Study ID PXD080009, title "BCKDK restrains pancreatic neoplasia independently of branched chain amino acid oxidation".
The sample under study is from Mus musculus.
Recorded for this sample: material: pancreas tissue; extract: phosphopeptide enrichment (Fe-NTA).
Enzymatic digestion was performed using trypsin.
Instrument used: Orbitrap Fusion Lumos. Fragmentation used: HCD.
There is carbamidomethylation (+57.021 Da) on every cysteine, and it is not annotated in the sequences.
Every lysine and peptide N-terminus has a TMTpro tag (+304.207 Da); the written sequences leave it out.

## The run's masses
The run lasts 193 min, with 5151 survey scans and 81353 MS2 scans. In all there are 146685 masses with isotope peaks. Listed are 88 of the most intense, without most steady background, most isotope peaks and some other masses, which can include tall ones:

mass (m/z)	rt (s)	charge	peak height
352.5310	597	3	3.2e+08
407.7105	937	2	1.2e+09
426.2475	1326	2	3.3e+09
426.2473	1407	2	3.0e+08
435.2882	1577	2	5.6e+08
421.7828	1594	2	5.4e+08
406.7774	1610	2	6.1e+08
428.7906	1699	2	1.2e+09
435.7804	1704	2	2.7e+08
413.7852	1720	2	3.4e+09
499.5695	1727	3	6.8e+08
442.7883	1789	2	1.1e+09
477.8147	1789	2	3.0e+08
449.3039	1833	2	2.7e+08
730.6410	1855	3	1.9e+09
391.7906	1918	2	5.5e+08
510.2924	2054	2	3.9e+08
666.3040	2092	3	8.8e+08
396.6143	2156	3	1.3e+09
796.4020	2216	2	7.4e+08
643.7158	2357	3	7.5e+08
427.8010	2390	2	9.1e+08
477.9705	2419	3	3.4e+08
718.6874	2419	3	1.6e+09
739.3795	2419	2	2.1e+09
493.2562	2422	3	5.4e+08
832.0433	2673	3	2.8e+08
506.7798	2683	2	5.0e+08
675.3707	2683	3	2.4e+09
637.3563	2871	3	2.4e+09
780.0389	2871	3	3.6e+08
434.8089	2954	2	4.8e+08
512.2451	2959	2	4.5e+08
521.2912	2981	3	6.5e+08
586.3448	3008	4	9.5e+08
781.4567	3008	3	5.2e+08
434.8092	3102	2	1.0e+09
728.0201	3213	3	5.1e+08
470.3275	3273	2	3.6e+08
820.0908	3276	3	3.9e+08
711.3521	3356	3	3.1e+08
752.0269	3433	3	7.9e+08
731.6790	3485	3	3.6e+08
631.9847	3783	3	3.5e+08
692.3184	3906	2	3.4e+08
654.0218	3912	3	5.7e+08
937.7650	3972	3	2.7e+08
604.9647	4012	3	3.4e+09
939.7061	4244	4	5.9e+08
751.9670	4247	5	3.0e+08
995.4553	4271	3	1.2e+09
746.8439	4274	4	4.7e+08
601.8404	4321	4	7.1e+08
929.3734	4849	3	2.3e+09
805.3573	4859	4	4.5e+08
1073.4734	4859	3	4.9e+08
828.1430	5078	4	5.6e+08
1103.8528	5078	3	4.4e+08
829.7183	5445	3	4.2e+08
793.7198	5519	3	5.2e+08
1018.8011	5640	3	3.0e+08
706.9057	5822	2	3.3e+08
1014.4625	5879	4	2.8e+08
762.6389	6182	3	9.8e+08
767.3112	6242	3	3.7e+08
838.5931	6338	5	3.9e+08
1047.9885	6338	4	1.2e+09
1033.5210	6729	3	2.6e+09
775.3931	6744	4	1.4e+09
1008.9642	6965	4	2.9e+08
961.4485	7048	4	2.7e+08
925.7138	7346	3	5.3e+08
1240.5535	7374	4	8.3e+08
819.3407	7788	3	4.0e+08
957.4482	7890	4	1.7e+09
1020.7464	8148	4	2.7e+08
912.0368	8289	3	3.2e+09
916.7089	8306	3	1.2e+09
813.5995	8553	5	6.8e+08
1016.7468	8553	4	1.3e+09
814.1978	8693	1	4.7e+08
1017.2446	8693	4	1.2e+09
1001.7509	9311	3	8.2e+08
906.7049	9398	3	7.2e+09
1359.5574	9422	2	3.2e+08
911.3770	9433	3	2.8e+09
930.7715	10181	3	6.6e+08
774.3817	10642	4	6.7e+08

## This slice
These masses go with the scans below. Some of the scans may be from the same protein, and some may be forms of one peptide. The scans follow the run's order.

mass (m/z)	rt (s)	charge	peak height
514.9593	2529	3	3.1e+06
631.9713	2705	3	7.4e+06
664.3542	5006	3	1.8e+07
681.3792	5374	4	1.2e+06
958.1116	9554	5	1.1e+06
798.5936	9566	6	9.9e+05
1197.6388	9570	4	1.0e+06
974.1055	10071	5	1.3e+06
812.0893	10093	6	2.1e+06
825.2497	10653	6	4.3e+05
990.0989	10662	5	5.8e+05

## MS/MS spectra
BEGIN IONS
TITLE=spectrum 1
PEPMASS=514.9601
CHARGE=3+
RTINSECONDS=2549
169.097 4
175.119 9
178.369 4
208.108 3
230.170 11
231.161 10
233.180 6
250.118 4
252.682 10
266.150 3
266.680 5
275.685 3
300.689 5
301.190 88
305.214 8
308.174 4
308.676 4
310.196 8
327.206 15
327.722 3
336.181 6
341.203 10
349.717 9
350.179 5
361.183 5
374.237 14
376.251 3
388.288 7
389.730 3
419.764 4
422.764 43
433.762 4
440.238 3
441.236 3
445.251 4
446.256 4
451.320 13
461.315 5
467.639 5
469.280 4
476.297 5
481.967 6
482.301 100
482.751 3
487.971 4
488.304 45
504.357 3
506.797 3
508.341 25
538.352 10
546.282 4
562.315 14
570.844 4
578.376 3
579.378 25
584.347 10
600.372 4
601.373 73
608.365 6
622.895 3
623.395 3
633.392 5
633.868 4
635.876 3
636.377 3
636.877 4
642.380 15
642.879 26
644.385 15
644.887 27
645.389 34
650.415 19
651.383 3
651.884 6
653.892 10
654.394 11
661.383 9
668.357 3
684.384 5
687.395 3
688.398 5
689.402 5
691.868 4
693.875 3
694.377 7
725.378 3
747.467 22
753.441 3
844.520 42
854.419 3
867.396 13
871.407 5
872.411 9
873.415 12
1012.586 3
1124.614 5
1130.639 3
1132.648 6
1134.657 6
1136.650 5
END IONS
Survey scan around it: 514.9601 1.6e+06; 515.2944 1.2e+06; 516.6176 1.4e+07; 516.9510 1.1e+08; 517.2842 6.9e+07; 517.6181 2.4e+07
Ions assigned: 451.320 = y1 +K, 508.341 = y2 +G, 579.378 = y3 +A, 650.415 = y4 +A, 747.467 = y5 +P, 374.237 = y5 2+, 844.520 = y6 +P, 422.764 = y6 2+, 461.315 = b1 +R, 231.161 = b1 2+, 266.680 = b2 2+ +A, 350.179 = b3 2+ +S(+79.97), 482.751 = b6 2+ +PPA, 633.392 = y4-NH3, 601.373 = b3-H3PO4, 301.190 = b3-H3PO4 2+, 349.717 = b4-H3PO4 2+, 433.762 = b6-H3PO4 2+, 469.280 = b7-H3PO4 2+, 504.357 = a2, 482.301 = precursor-H3PO4 3+, 169.097 = PA internal, 266.150 = PPA internal, 305.214 = intact tag
Top candidate: RAS(+79.97)PPAAGK, probability 0.99

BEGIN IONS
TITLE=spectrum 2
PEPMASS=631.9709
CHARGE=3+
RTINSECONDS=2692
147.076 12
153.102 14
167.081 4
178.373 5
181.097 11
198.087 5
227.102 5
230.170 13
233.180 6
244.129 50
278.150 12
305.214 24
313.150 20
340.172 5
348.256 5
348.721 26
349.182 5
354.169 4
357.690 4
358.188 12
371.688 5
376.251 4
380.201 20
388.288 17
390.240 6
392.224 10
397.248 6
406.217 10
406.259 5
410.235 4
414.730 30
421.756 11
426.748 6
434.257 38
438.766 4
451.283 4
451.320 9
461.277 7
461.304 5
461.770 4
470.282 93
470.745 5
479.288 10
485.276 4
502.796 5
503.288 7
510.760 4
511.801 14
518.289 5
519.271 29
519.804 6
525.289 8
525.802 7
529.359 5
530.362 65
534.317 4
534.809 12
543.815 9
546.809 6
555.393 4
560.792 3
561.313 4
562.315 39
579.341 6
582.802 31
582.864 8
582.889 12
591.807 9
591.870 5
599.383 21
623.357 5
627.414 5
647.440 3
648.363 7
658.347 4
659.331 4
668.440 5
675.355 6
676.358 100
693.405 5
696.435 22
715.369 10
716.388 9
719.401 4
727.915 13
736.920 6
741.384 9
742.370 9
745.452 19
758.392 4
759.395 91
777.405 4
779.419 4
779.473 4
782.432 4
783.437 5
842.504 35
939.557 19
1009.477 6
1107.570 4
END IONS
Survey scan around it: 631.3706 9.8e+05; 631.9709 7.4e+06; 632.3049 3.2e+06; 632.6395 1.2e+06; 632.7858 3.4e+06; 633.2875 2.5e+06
Ions assigned: 147.076 = y1 +Q, 244.129 = y2 +P, 470.745 = y5 2+ +PKS(+79.97), 519.271 = y6 2+ +P, 434.257 = b1 +E, 562.315 = b2 +Q, 676.358 = b3 +N, 227.102 = y2-NH3, 313.150 = y3-H3PO4, 745.452 = y4-H3PO4, 842.504 = y5-H3PO4, 421.756 = y5-H3PO4 2+, 939.557 = y6-H3PO4, 470.282 = y6-H3PO4 2+, 510.760 = y6-NH3 2+, 560.792 = y7-H3PO4 2+, 658.347 = b3-H2O, 659.331 = b3-NH3, 759.395 = b4-H3PO4, 693.405 = b7-H3PO4 2+, 406.259 = a1, 534.317 = a2, 648.363 = a3, 530.362 = PK internal, 627.414 = PPK internal, 305.214 = intact tag
Top candidate: EQNT(+79.97)PPKS(+79.97)PQ, probability 0.99

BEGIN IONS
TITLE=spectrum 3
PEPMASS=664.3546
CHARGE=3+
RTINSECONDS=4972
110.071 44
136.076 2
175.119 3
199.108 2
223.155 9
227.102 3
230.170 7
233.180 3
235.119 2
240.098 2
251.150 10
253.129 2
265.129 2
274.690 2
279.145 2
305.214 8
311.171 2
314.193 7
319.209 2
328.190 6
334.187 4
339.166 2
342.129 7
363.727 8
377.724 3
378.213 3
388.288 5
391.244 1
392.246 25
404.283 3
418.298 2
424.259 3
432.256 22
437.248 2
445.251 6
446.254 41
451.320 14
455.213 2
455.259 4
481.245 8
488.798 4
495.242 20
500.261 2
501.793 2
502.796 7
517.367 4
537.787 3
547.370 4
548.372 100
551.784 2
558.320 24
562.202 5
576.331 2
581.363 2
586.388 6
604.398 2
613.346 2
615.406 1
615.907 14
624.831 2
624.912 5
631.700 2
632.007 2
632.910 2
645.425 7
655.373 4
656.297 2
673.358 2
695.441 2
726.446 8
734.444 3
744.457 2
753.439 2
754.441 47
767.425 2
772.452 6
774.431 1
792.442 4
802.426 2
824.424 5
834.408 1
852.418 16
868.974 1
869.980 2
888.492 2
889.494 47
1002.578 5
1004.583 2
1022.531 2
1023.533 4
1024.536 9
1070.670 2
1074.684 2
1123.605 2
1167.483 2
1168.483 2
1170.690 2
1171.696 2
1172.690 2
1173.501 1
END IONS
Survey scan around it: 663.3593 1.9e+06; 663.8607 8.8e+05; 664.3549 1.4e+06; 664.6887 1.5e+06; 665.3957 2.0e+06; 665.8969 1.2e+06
Ions assigned: 451.320 = y1 +K, 548.372 = y2 +P, 274.690 = y2 2+, 792.442 = y4 +ED, 889.494 = y5 +P, 445.251 = y5 2+, 1002.578 = y6 +L, 501.793 = y6 2+, 392.246 = b1 +S, 656.297 = b3 +PS(+79.97), 852.418 = b5 +PV, 495.242 = b6 2+ +H, 551.784 = b7 2+ +L, 774.431 = y4-H2O, 558.320 = b3-H3PO4, 655.373 = b4-H3PO4, 754.441 = b5-H3PO4, 834.408 = b5-H2O, 446.254 = b6-H3PO4 2+, 1004.583 = b7-H3PO4, 502.796 = b7-H3PO4 2+, 673.358 = b10-H3PO4 2+, 824.424 = a5, 631.700 = precursor-H3PO4 3+, 199.108 = PE-CO internal, 223.155 = HL-CO internal, 227.102 = PE internal, 251.150 = HL internal, 334.187 = PVH internal, 342.129 = PED internal, 455.213 = LPED internal, 110.071 = immonium H, 305.214 = intact tag
Top candidate: SPS(+79.97)PVHLPEDPK, probability 0.98

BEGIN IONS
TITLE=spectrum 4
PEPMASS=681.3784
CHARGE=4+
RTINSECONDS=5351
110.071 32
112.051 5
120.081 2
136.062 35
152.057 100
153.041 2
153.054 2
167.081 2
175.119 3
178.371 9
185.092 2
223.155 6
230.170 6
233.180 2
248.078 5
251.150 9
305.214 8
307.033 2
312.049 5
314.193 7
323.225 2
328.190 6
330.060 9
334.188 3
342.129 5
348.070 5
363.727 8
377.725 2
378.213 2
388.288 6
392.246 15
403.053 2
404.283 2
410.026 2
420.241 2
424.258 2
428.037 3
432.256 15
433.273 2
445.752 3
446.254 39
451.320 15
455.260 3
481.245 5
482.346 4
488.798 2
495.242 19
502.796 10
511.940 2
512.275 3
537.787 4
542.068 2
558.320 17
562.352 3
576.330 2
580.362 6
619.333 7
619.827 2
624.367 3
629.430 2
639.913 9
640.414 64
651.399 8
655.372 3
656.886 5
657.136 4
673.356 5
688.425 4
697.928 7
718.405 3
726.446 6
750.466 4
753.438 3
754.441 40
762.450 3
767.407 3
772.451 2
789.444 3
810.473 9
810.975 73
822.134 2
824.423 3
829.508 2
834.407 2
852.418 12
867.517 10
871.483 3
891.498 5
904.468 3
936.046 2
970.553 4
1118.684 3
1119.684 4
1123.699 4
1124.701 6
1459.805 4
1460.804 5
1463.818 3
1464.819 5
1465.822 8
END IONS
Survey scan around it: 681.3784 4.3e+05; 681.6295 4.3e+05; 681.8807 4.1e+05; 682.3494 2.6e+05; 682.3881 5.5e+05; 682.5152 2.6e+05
Against scan 3, the neutral mass is about 731.44 Da heavier. Shared peaks include scan 3's b1, b5, b6 2+ and y1. Moved by the same mass, divided by the ion's charge: that scan's y2 2+ to 640.414 (y6 2+ here), y5 2+ to 810.975 (y9 2+ here), y6 2+ to 867.517 (y10 2+ here).
Ions assigned: 451.320 = y1 +K, 580.362 = y2 +E, 651.399 = y3 +A, 750.466 = y4 +V, 640.414 = y6 2+ +PK, 697.928 = y7 2+ +D, 762.450 = y8 2+ +E, 810.975 = y9 2+ +P, 867.517 = y10 2+ +L, 936.046 = y11 2+ +H, 624.367 = y11 3+, 392.246 = b1 +S, 852.418 = b5, 495.242 = b6 2+ +H, 562.352 = y2-H2O, 753.438 = y8-H2O 2+, 558.320 = b3-H3PO4, 655.372 = b4-H3PO4, 754.441 = b5-H3PO4, 834.407 = b5-H2O, 891.498 = b6-H3PO4, 446.254 = b6-H3PO4 2+, 502.796 = b7-H3PO4 2+, 673.356 = b10-H3PO4 2+, 824.423 = a5, 656.886 = precursor-H3PO4 4+, 223.155 = HL-CO internal, 251.150 = HL internal, 334.188 = PVH internal, 342.129 = PED internal, 629.430 = PKV internal, 829.508 = PKVAE internal, 871.483 = PEDPK internal, 970.553 = PEDPKV internal, 110.071 = immonium H, 305.214 = intact tag, 657.136 = precursor-H3PO4 4+ iso1
Top candidate: SPS(+79.97)PVHLPEDPKVAEK, probability 0.99

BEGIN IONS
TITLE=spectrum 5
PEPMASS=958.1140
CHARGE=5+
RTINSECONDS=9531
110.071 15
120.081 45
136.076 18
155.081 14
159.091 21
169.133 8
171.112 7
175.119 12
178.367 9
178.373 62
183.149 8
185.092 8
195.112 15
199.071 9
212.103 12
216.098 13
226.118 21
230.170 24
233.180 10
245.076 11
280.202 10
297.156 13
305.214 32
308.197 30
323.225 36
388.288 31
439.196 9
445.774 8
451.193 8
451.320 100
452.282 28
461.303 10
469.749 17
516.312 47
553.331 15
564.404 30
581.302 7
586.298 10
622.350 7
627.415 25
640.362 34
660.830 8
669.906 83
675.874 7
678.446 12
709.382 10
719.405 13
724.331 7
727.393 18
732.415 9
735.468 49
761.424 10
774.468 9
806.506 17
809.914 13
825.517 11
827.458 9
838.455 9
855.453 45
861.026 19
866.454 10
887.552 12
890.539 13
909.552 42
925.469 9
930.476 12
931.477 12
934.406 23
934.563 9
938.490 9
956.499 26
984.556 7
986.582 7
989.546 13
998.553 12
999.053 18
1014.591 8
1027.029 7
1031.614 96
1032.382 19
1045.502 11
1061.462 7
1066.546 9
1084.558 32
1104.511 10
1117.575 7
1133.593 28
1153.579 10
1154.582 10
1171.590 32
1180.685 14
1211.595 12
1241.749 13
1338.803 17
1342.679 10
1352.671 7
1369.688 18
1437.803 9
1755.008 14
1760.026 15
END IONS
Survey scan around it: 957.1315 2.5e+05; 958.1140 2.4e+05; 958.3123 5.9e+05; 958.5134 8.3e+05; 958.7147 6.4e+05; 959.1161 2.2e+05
Ions assigned: 451.320 = y1 +K, 564.404 = y2 +L, 678.446 = y3 +N, 735.468 = y4 +G, 806.506 = y5 +A, 934.563 = y7 +GA, 1031.614 = y8 +P, 516.312 = y8 2+, 1241.749 = y10 +PL, 1338.803 = y11 +P, 669.906 = y11 2+, 452.282 = b1 +F, 553.331 = b2 +T, 640.362 = b3 +S, 727.393 = b4 +S, 855.453 = b5 +Q, 956.499 = b6 +T, 1084.558 = b7 +Q, 1171.590 = b8 +S, 1369.688 = b10 +PT, 998.553 = b13 2+ +PPK, 1014.591 = y8-NH3, 622.350 = b3-H2O, 709.382 = b4-H2O, 938.490 = b6-H2O, 1066.546 = b7-H2O, 1153.579 = b8-H2O, 1352.671 = b10-NH3, 989.546 = b13-H2O 2+, 827.458 = a5, 155.081 = PG internal, 171.112 = LG internal, 185.092 = SP internal, 195.112 = PP internal, 216.098 = SQ internal, 226.118 = PGA internal, 297.156 = PGAA internal, 308.197 = PPL internal, 627.415 = PPK internal, 825.517 = PTPPK internal, 120.081 = immonium F, 305.214 = intact tag, 999.053 = b13 2+ iso1, 1154.582 = b8-H2O iso1
Top candidate: FTSSQTQSPTPPKPPS(+79.97)PSFELGLSNFPPLPGAAGNLK, probability 0.65; FTSSQTQSPTPPKPPSPS(+79.97)FELGLSNFPPLPGAAGNLK, probability 0.15; FTSSQTQSPTPPKPPSPSFELGLS(+79.97)NFPPLPGAAGNLK, probability 0.15
These differ only in where the modification sits.

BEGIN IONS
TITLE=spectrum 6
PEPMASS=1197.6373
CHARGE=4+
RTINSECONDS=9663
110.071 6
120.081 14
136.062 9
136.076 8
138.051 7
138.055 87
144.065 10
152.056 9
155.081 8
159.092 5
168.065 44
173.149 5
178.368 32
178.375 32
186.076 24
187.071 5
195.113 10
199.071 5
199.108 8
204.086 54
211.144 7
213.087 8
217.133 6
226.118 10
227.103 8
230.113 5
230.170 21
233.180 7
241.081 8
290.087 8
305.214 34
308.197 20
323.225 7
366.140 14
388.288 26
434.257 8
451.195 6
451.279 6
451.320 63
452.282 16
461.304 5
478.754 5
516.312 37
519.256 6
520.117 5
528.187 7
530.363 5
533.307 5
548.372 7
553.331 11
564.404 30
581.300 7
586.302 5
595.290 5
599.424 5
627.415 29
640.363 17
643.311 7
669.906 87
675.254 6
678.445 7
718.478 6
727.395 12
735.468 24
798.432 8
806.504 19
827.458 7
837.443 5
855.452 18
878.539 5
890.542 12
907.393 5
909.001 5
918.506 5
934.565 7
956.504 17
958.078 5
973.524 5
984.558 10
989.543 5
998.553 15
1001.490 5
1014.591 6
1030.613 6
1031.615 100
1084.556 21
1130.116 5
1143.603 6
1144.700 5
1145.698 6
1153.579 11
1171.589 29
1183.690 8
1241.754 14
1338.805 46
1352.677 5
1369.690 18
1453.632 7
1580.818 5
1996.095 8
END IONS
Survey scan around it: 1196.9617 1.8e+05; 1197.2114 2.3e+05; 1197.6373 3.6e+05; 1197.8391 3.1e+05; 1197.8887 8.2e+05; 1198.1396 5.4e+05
Ions assigned: 451.320 = y1 +K, 564.404 = y2 +L, 678.445 = y3 +N, 735.468 = y4 +G, 806.504 = y5 +A, 934.565 = y7 +GA, 1031.615 = y8 +P, 516.312 = y8 2+, 1144.700 = y9 +L, 1241.754 = y10 +P, 1338.805 = y11 +P, 669.906 = y11 2+, 452.282 = b1 +F, 553.331 = b2 +T, 640.363 = b3 +S, 727.395 = b4 +S, 855.452 = b5 +Q, 956.504 = b6 +T, 1084.556 = b7 +Q, 1171.589 = b8 +S, 1369.690 = b10 +PT, 1996.095 = b13 +PPK, 998.553 = b13 2+, 1014.591 = y8-NH3, 837.443 = b5-H2O, 1153.579 = b8-H2O, 989.543 = b13-H2O 2+, 1130.116 = b16-H3PO4 2+, 827.458 = a5, 1143.603 = a8, 155.081 = PG internal, 195.113 = PP internal, 199.108 = PT internal, 211.144 = PL internal, 226.118 = PGA internal, 230.113 = QT internal, 308.197 = PPL internal, 530.363 = PK internal, 533.307 = PPLPGA internal, 627.415 = PPK internal, 120.081 = immonium F, 305.214 = intact tag, 1145.698 = y9 iso1
Top candidate: FTSSQTQSPTPPKPPS(+79.97)PSFELGLSNFPPLPGAAGNLK with an M+1 precursor, probability 0.85; FTSSQTQSPTPPKPPSPS(+79.97)FELGLSNFPPLPGAAGNLK with an M+1 precursor, probability 0.05; FTSSQTQSPTPPKPPSPSFELGLS(+79.97)NFPPLPGAAGNLK with an M+1 precursor, probability 0.05
These differ only in where the modification sits.

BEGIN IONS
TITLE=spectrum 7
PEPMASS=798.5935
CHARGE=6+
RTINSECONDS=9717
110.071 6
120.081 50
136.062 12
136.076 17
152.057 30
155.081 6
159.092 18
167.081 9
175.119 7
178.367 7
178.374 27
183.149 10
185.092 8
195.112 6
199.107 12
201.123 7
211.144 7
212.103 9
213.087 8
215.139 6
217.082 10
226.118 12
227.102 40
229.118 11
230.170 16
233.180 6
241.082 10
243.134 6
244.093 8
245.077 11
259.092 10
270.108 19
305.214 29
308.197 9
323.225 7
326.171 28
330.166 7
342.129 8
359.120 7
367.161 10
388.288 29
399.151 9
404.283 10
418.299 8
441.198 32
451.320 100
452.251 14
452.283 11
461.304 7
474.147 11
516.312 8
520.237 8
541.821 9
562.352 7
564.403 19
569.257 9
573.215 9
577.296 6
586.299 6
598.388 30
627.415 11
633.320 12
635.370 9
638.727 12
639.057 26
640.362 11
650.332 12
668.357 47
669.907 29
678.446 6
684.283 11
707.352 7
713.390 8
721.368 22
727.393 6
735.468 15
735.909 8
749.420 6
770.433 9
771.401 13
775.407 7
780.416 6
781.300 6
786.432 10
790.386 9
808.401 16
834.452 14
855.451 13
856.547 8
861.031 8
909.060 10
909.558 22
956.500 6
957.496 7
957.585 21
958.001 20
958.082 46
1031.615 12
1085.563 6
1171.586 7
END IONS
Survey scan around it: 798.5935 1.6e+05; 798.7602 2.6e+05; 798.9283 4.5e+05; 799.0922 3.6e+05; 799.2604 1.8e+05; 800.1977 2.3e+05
Ions assigned: 451.320 = y1 +K, 564.403 = y2 +L, 678.446 = y3 +N, 735.468 = y4 +G, 1031.615 = y8, 516.312 = y8 2+, 669.907 = y11 2+ +PPL, 452.283 = b1 +F, 640.362 = b3 +TS, 727.393 = b4 +S, 855.451 = b5 +Q, 956.500 = b6 +T, 1171.586 = b8 +QS, 226.118 = PGA internal, 308.197 = PPL internal, 627.415 = PPK internal, 120.081 = immonium F, 305.214 = intact tag
Top candidate: FTSSQTQSPTPPKPPS(+79.97)PSFELGLSNFPPLPGAAGNLK, probability 0.40; FTSSQTQSPT(+79.97)PPKPPSPSFELGLSNFPPLPGAAGNLK, probability 0.20; FTSSQTQSPTPPKPPSPS(+79.97)FELGLSNFPPLPGAAGNLK, probability 0.10; FTSSQTQSPTPPKPPSPSFELGLS(+79.97)NFPPLPGAAGNLK, probability 0.10
These differ only in where the modification sits.

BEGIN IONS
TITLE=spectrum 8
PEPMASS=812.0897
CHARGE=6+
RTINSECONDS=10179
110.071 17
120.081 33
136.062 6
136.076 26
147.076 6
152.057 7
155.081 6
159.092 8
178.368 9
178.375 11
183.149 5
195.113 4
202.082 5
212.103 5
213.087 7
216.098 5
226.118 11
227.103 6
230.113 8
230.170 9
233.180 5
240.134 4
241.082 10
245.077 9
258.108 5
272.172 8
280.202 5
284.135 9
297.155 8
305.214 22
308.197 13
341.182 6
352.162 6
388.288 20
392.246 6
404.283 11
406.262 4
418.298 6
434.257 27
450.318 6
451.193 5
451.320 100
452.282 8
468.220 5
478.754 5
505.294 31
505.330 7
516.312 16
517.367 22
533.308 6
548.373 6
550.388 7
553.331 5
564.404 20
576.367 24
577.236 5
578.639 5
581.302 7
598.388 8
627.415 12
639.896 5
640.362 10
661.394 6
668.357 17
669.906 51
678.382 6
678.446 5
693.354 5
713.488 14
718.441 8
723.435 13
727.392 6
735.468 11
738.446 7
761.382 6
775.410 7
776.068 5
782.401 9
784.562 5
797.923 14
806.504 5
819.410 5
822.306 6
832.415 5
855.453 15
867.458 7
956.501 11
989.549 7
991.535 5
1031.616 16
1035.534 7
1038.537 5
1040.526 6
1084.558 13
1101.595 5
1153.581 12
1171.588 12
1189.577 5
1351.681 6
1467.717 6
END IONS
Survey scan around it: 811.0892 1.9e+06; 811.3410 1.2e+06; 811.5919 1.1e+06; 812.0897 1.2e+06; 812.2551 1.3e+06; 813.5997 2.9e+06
Ions assigned: 451.320 = y1 +K, 564.404 = y2 +L, 678.446 = y3 +N, 735.468 = y4 +G, 806.504 = y5 +A, 1031.616 = y8 +PGA, 516.312 = y8 2+, 669.906 = y11 2+ +PPL, 452.282 = b1 +F, 553.331 = b2 +T, 640.362 = b3 +S, 727.392 = b4 +S, 855.453 = b5 +Q, 956.501 = b6 +T, 1084.558 = b7 +Q, 1171.588 = b8 +S, 1038.537 = b13 2+, 718.441 = y4-NH3, 661.394 = y11-NH3 2+, 1153.581 = b8-H2O, 1351.681 = b10-H3PO4, 989.549 = b13-H3PO4 2+, 226.118 = PGA internal, 297.155 = PGAA internal, 308.197 = PPL internal, 468.220 = PGAAGN internal, 533.308 = PPLPGA internal, 627.415 = PPK internal, 120.081 = immonium F, 305.214 = intact tag
Top candidate: FTSSQTQSPT(+79.97)PPKPPS(+79.97)PSFELGLSNFPPLPGAAGNLK with an M+1 precursor, probability 0.55; FTSSQTQSPT(+79.97)PPKPPSPS(+79.97)FELGLSNFPPLPGAAGNLK with an M+1 precursor, probability 0.15; FTSSQTQSPT(+79.97)PPKPPSPSFELGLS(+79.97)NFPPLPGAAGNLK with an M+1 precursor, probability 0.10; FTSSQTQS(+79.97)PTPPKPPS(+79.97)PSFELGLSNFPPLPGAAGNLK with an M+1 precursor, probability 0.05
These differ only in where the modification sits.

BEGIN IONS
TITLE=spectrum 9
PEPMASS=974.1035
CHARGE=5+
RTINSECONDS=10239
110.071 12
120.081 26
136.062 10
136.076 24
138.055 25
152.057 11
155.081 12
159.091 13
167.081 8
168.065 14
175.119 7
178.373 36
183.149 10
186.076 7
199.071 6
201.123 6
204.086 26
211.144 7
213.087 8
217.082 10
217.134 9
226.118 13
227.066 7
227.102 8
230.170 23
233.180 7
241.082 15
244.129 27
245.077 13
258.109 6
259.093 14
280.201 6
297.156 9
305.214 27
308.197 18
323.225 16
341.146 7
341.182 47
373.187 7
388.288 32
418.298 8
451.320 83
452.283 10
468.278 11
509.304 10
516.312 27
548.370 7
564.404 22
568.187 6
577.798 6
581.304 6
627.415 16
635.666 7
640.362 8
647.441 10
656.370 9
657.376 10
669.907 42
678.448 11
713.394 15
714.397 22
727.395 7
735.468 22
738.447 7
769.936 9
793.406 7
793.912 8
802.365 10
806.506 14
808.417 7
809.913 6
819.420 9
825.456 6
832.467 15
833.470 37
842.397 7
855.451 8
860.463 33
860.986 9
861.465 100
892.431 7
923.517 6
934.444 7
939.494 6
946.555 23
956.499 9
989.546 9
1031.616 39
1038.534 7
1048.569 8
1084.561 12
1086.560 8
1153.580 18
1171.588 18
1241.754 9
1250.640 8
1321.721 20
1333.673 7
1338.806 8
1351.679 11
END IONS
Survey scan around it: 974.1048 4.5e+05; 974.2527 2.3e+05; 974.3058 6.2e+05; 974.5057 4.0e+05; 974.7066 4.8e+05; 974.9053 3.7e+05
Ions assigned: 451.320 = y1 +K, 564.404 = y2 +L, 678.448 = y3 +N, 735.468 = y4 +G, 806.506 = y5 +A, 1031.616 = y8 +PGA, 516.312 = y8 2+, 1241.754 = y10 +PL, 1338.806 = y11 +P, 669.907 = y11 2+, 452.283 = b1 +F, 640.362 = b3 +TS, 727.395 = b4 +S, 855.451 = b5 +Q, 956.499 = b6 +T, 1084.561 = b7 +Q, 1171.588 = b8 +S, 1038.534 = b13 2+, 1153.580 = b8-H2O, 1250.640 = b9-H2O, 1351.679 = b10-H3PO4, 989.546 = b13-H3PO4 2+, 226.118 = PGA internal, 297.156 = PGAA internal, 308.197 = PPL internal, 627.415 = PPK internal, 120.081 = immonium F, 305.214 = intact tag
Top candidate: FTSSQTQSPT(+79.97)PPKPPS(+79.97)PSFELGLSNFPPLPGAAGNLK, probability 0.45; FTSSQTQS(+79.97)PTPPKPPS(+79.97)PSFELGLSNFPPLPGAAGNLK, probability 0.15; FTSSQTQSPT(+79.97)PPKPPSPS(+79.97)FELGLSNFPPLPGAAGNLK, probability 0.10; FTSSQTQSPT(+79.97)PPKPPSPSFELGLS(+79.97)NFPPLPGAAGNLK, probability 0.10
These differ only in where the modification sits.

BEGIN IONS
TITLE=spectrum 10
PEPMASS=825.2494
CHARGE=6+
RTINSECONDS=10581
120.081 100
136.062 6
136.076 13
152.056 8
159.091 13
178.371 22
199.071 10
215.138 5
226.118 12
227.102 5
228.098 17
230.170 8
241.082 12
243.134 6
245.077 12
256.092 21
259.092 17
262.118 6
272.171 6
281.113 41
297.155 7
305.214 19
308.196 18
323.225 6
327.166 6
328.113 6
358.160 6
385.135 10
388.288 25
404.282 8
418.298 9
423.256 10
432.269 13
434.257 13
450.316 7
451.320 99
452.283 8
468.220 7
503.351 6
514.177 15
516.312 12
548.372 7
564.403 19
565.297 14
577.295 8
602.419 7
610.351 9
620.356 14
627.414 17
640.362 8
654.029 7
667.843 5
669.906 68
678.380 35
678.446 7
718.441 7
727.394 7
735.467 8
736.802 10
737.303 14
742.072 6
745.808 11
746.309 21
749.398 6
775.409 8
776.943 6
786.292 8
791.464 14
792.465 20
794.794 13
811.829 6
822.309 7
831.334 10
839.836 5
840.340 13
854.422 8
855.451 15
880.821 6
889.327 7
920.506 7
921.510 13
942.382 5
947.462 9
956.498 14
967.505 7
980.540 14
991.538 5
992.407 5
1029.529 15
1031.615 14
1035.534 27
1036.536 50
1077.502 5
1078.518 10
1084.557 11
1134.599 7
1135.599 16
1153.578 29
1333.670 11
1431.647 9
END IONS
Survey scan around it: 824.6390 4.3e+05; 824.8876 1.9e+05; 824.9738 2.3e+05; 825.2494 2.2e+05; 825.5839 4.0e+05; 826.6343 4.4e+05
Ions assigned: 451.320 = y1 +K, 564.403 = y2 +L, 678.446 = y3 +N, 735.467 = y4 +G, 1031.615 = y8, 516.312 = y8 2+, 669.906 = y11 2+ +PPL, 452.283 = b1 +F, 640.362 = b3 +TS, 727.394 = b4 +S, 855.451 = b5 +Q, 956.498 = b6 +T, 1084.557 = b7 +Q, 1078.518 = b13 2+, 718.441 = y4-NH3, 1153.578 = b8-H3PO4, 1431.647 = b10-H3PO4, 1029.529 = b13-H3PO4 2+, 226.118 = PGA internal, 297.155 = PGAA internal, 308.196 = PPL internal, 468.220 = PGAAGN internal, 627.414 = PPK internal, 120.081 = immonium F, 305.214 = intact tag
Top candidate: FTSSQTQS(+79.97)PT(+79.97)PPKPPS(+79.97)PSFELGLSNFPPLPGAAGNLK, probability 0.60; FTSSQTQS(+79.97)PT(+79.97)PPKPPSPS(+79.97)FELGLSNFPPLPGAAGNLK, probability 0.15; FTSSQTQS(+79.97)PT(+79.97)PPKPPSPSFELGLS(+79.97)NFPPLPGAAGNLK, probability 0.15
These differ only in where the modification sits.

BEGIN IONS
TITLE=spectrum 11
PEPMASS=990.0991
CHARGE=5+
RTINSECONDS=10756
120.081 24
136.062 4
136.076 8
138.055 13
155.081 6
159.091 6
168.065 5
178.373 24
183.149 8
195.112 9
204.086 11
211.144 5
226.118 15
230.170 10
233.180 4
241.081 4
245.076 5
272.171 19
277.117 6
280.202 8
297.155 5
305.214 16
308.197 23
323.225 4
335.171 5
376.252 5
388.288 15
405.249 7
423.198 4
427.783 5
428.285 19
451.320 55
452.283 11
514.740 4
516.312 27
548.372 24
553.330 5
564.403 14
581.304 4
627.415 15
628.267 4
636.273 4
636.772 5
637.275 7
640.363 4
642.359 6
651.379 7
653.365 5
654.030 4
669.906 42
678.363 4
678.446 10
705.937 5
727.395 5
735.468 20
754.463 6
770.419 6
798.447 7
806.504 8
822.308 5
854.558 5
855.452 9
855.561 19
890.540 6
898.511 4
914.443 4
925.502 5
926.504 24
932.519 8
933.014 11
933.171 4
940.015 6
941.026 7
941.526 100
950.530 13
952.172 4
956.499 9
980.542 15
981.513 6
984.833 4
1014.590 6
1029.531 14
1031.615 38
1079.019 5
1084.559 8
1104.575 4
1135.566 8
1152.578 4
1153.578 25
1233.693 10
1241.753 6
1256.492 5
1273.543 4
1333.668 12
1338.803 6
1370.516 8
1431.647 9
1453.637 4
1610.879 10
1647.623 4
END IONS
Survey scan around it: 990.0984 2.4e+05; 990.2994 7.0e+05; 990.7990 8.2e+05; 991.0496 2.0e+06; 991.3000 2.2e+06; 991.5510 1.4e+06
Ions assigned: 451.320 = y1 +K, 564.403 = y2 +L, 678.446 = y3 +N, 735.468 = y4 +G, 806.504 = y5 +A, 1031.615 = y8 +PGA, 516.312 = y8 2+, 1241.753 = y10 +PL, 1338.803 = y11 +P, 669.906 = y11 2+, 452.283 = b1 +F, 553.330 = b2 +T, 640.363 = b3 +S, 727.395 = b4 +S, 855.452 = b5 +Q, 956.499 = b6 +T, 1084.559 = b7 +Q, 1014.590 = y8-NH3, 1153.578 = b8-H3PO4, 1431.647 = b10-H3PO4, 1029.531 = b13-H3PO4 2+, 226.118 = PGA internal, 297.155 = PGAA internal, 308.197 = PPL internal, 405.249 = PPLP internal, 627.415 = PPK internal, 120.081 = immonium F, 305.214 = intact tag
Top candidate: FTSSQTQS(+79.97)PT(+79.97)PPKPPS(+79.97)PSFELGLSNFPPLPGAAGNLK, probability 0.60; FTSSQTQS(+79.97)PT(+79.97)PPKPPSPSFELGLS(+79.97)NFPPLPGAAGNLK, probability 0.15; FTSSQTQS(+79.97)PT(+79.97)PPKPPSPS(+79.97)FELGLSNFPPLPGAAGNLK, probability 0.15
These differ only in where the modification sits.

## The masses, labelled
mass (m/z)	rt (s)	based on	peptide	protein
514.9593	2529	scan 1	RAS(+79.97)PPAAGK	Larp4b
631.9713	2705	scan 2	EQNT(+79.97)PPKS(+79.97)PQ	Larp4b
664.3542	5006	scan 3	SPS(+79.97)PVHLPEDPK	Larp4b
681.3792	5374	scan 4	SPS(+79.97)PVHLPEDPKVAEK	Larp4b
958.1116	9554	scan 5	FTSSQTQSPTPPKPPS(+79.97)PSFELGLSNFPPLPGAAGNLK (site uncertain)	Larp4b
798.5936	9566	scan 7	FTSSQTQSPTPPKPPS(+79.97)PSFELGLSNFPPLPGAAGNLK (site uncertain)	Larp4b
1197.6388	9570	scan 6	FTSSQTQSPTPPKPPS(+79.97)PSFELGLSNFPPLPGAAGNLK with an M+1 precursor (site uncertain)	Larp4b
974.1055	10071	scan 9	FTSSQTQSPT(+79.97)PPKPPS(+79.97)PSFELGLSNFPPLPGAAGNLK (only a guess)	Larp4b, if the peptide is right
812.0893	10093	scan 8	FTSSQTQSPT(+79.97)PPKPPS(+79.97)PSFELGLSNFPPLPGAAGNLK with an M+1 precursor (site uncertain)	Larp4b
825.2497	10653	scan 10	FTSSQTQS(+79.97)PT(+79.97)PPKPPS(+79.97)PSFELGLSNFPPLPGAAGNLK (site uncertain)	Larp4b
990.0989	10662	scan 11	FTSSQTQS(+79.97)PT(+79.97)PPKPPS(+79.97)PSFELGLSNFPPLPGAAGNLK (site uncertain)	Larp4b

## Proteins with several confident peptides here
- Scans 1, 2, 3, 4, 5, 6, 7, 8, 10 and 11: 5 peptides of La-related protein 4B (Larp4b, Q6A0A2). These scans cover residues 511-547, 601-616, 719-727 and 732-741 of its 741 residues. Scan 9 may belong here too.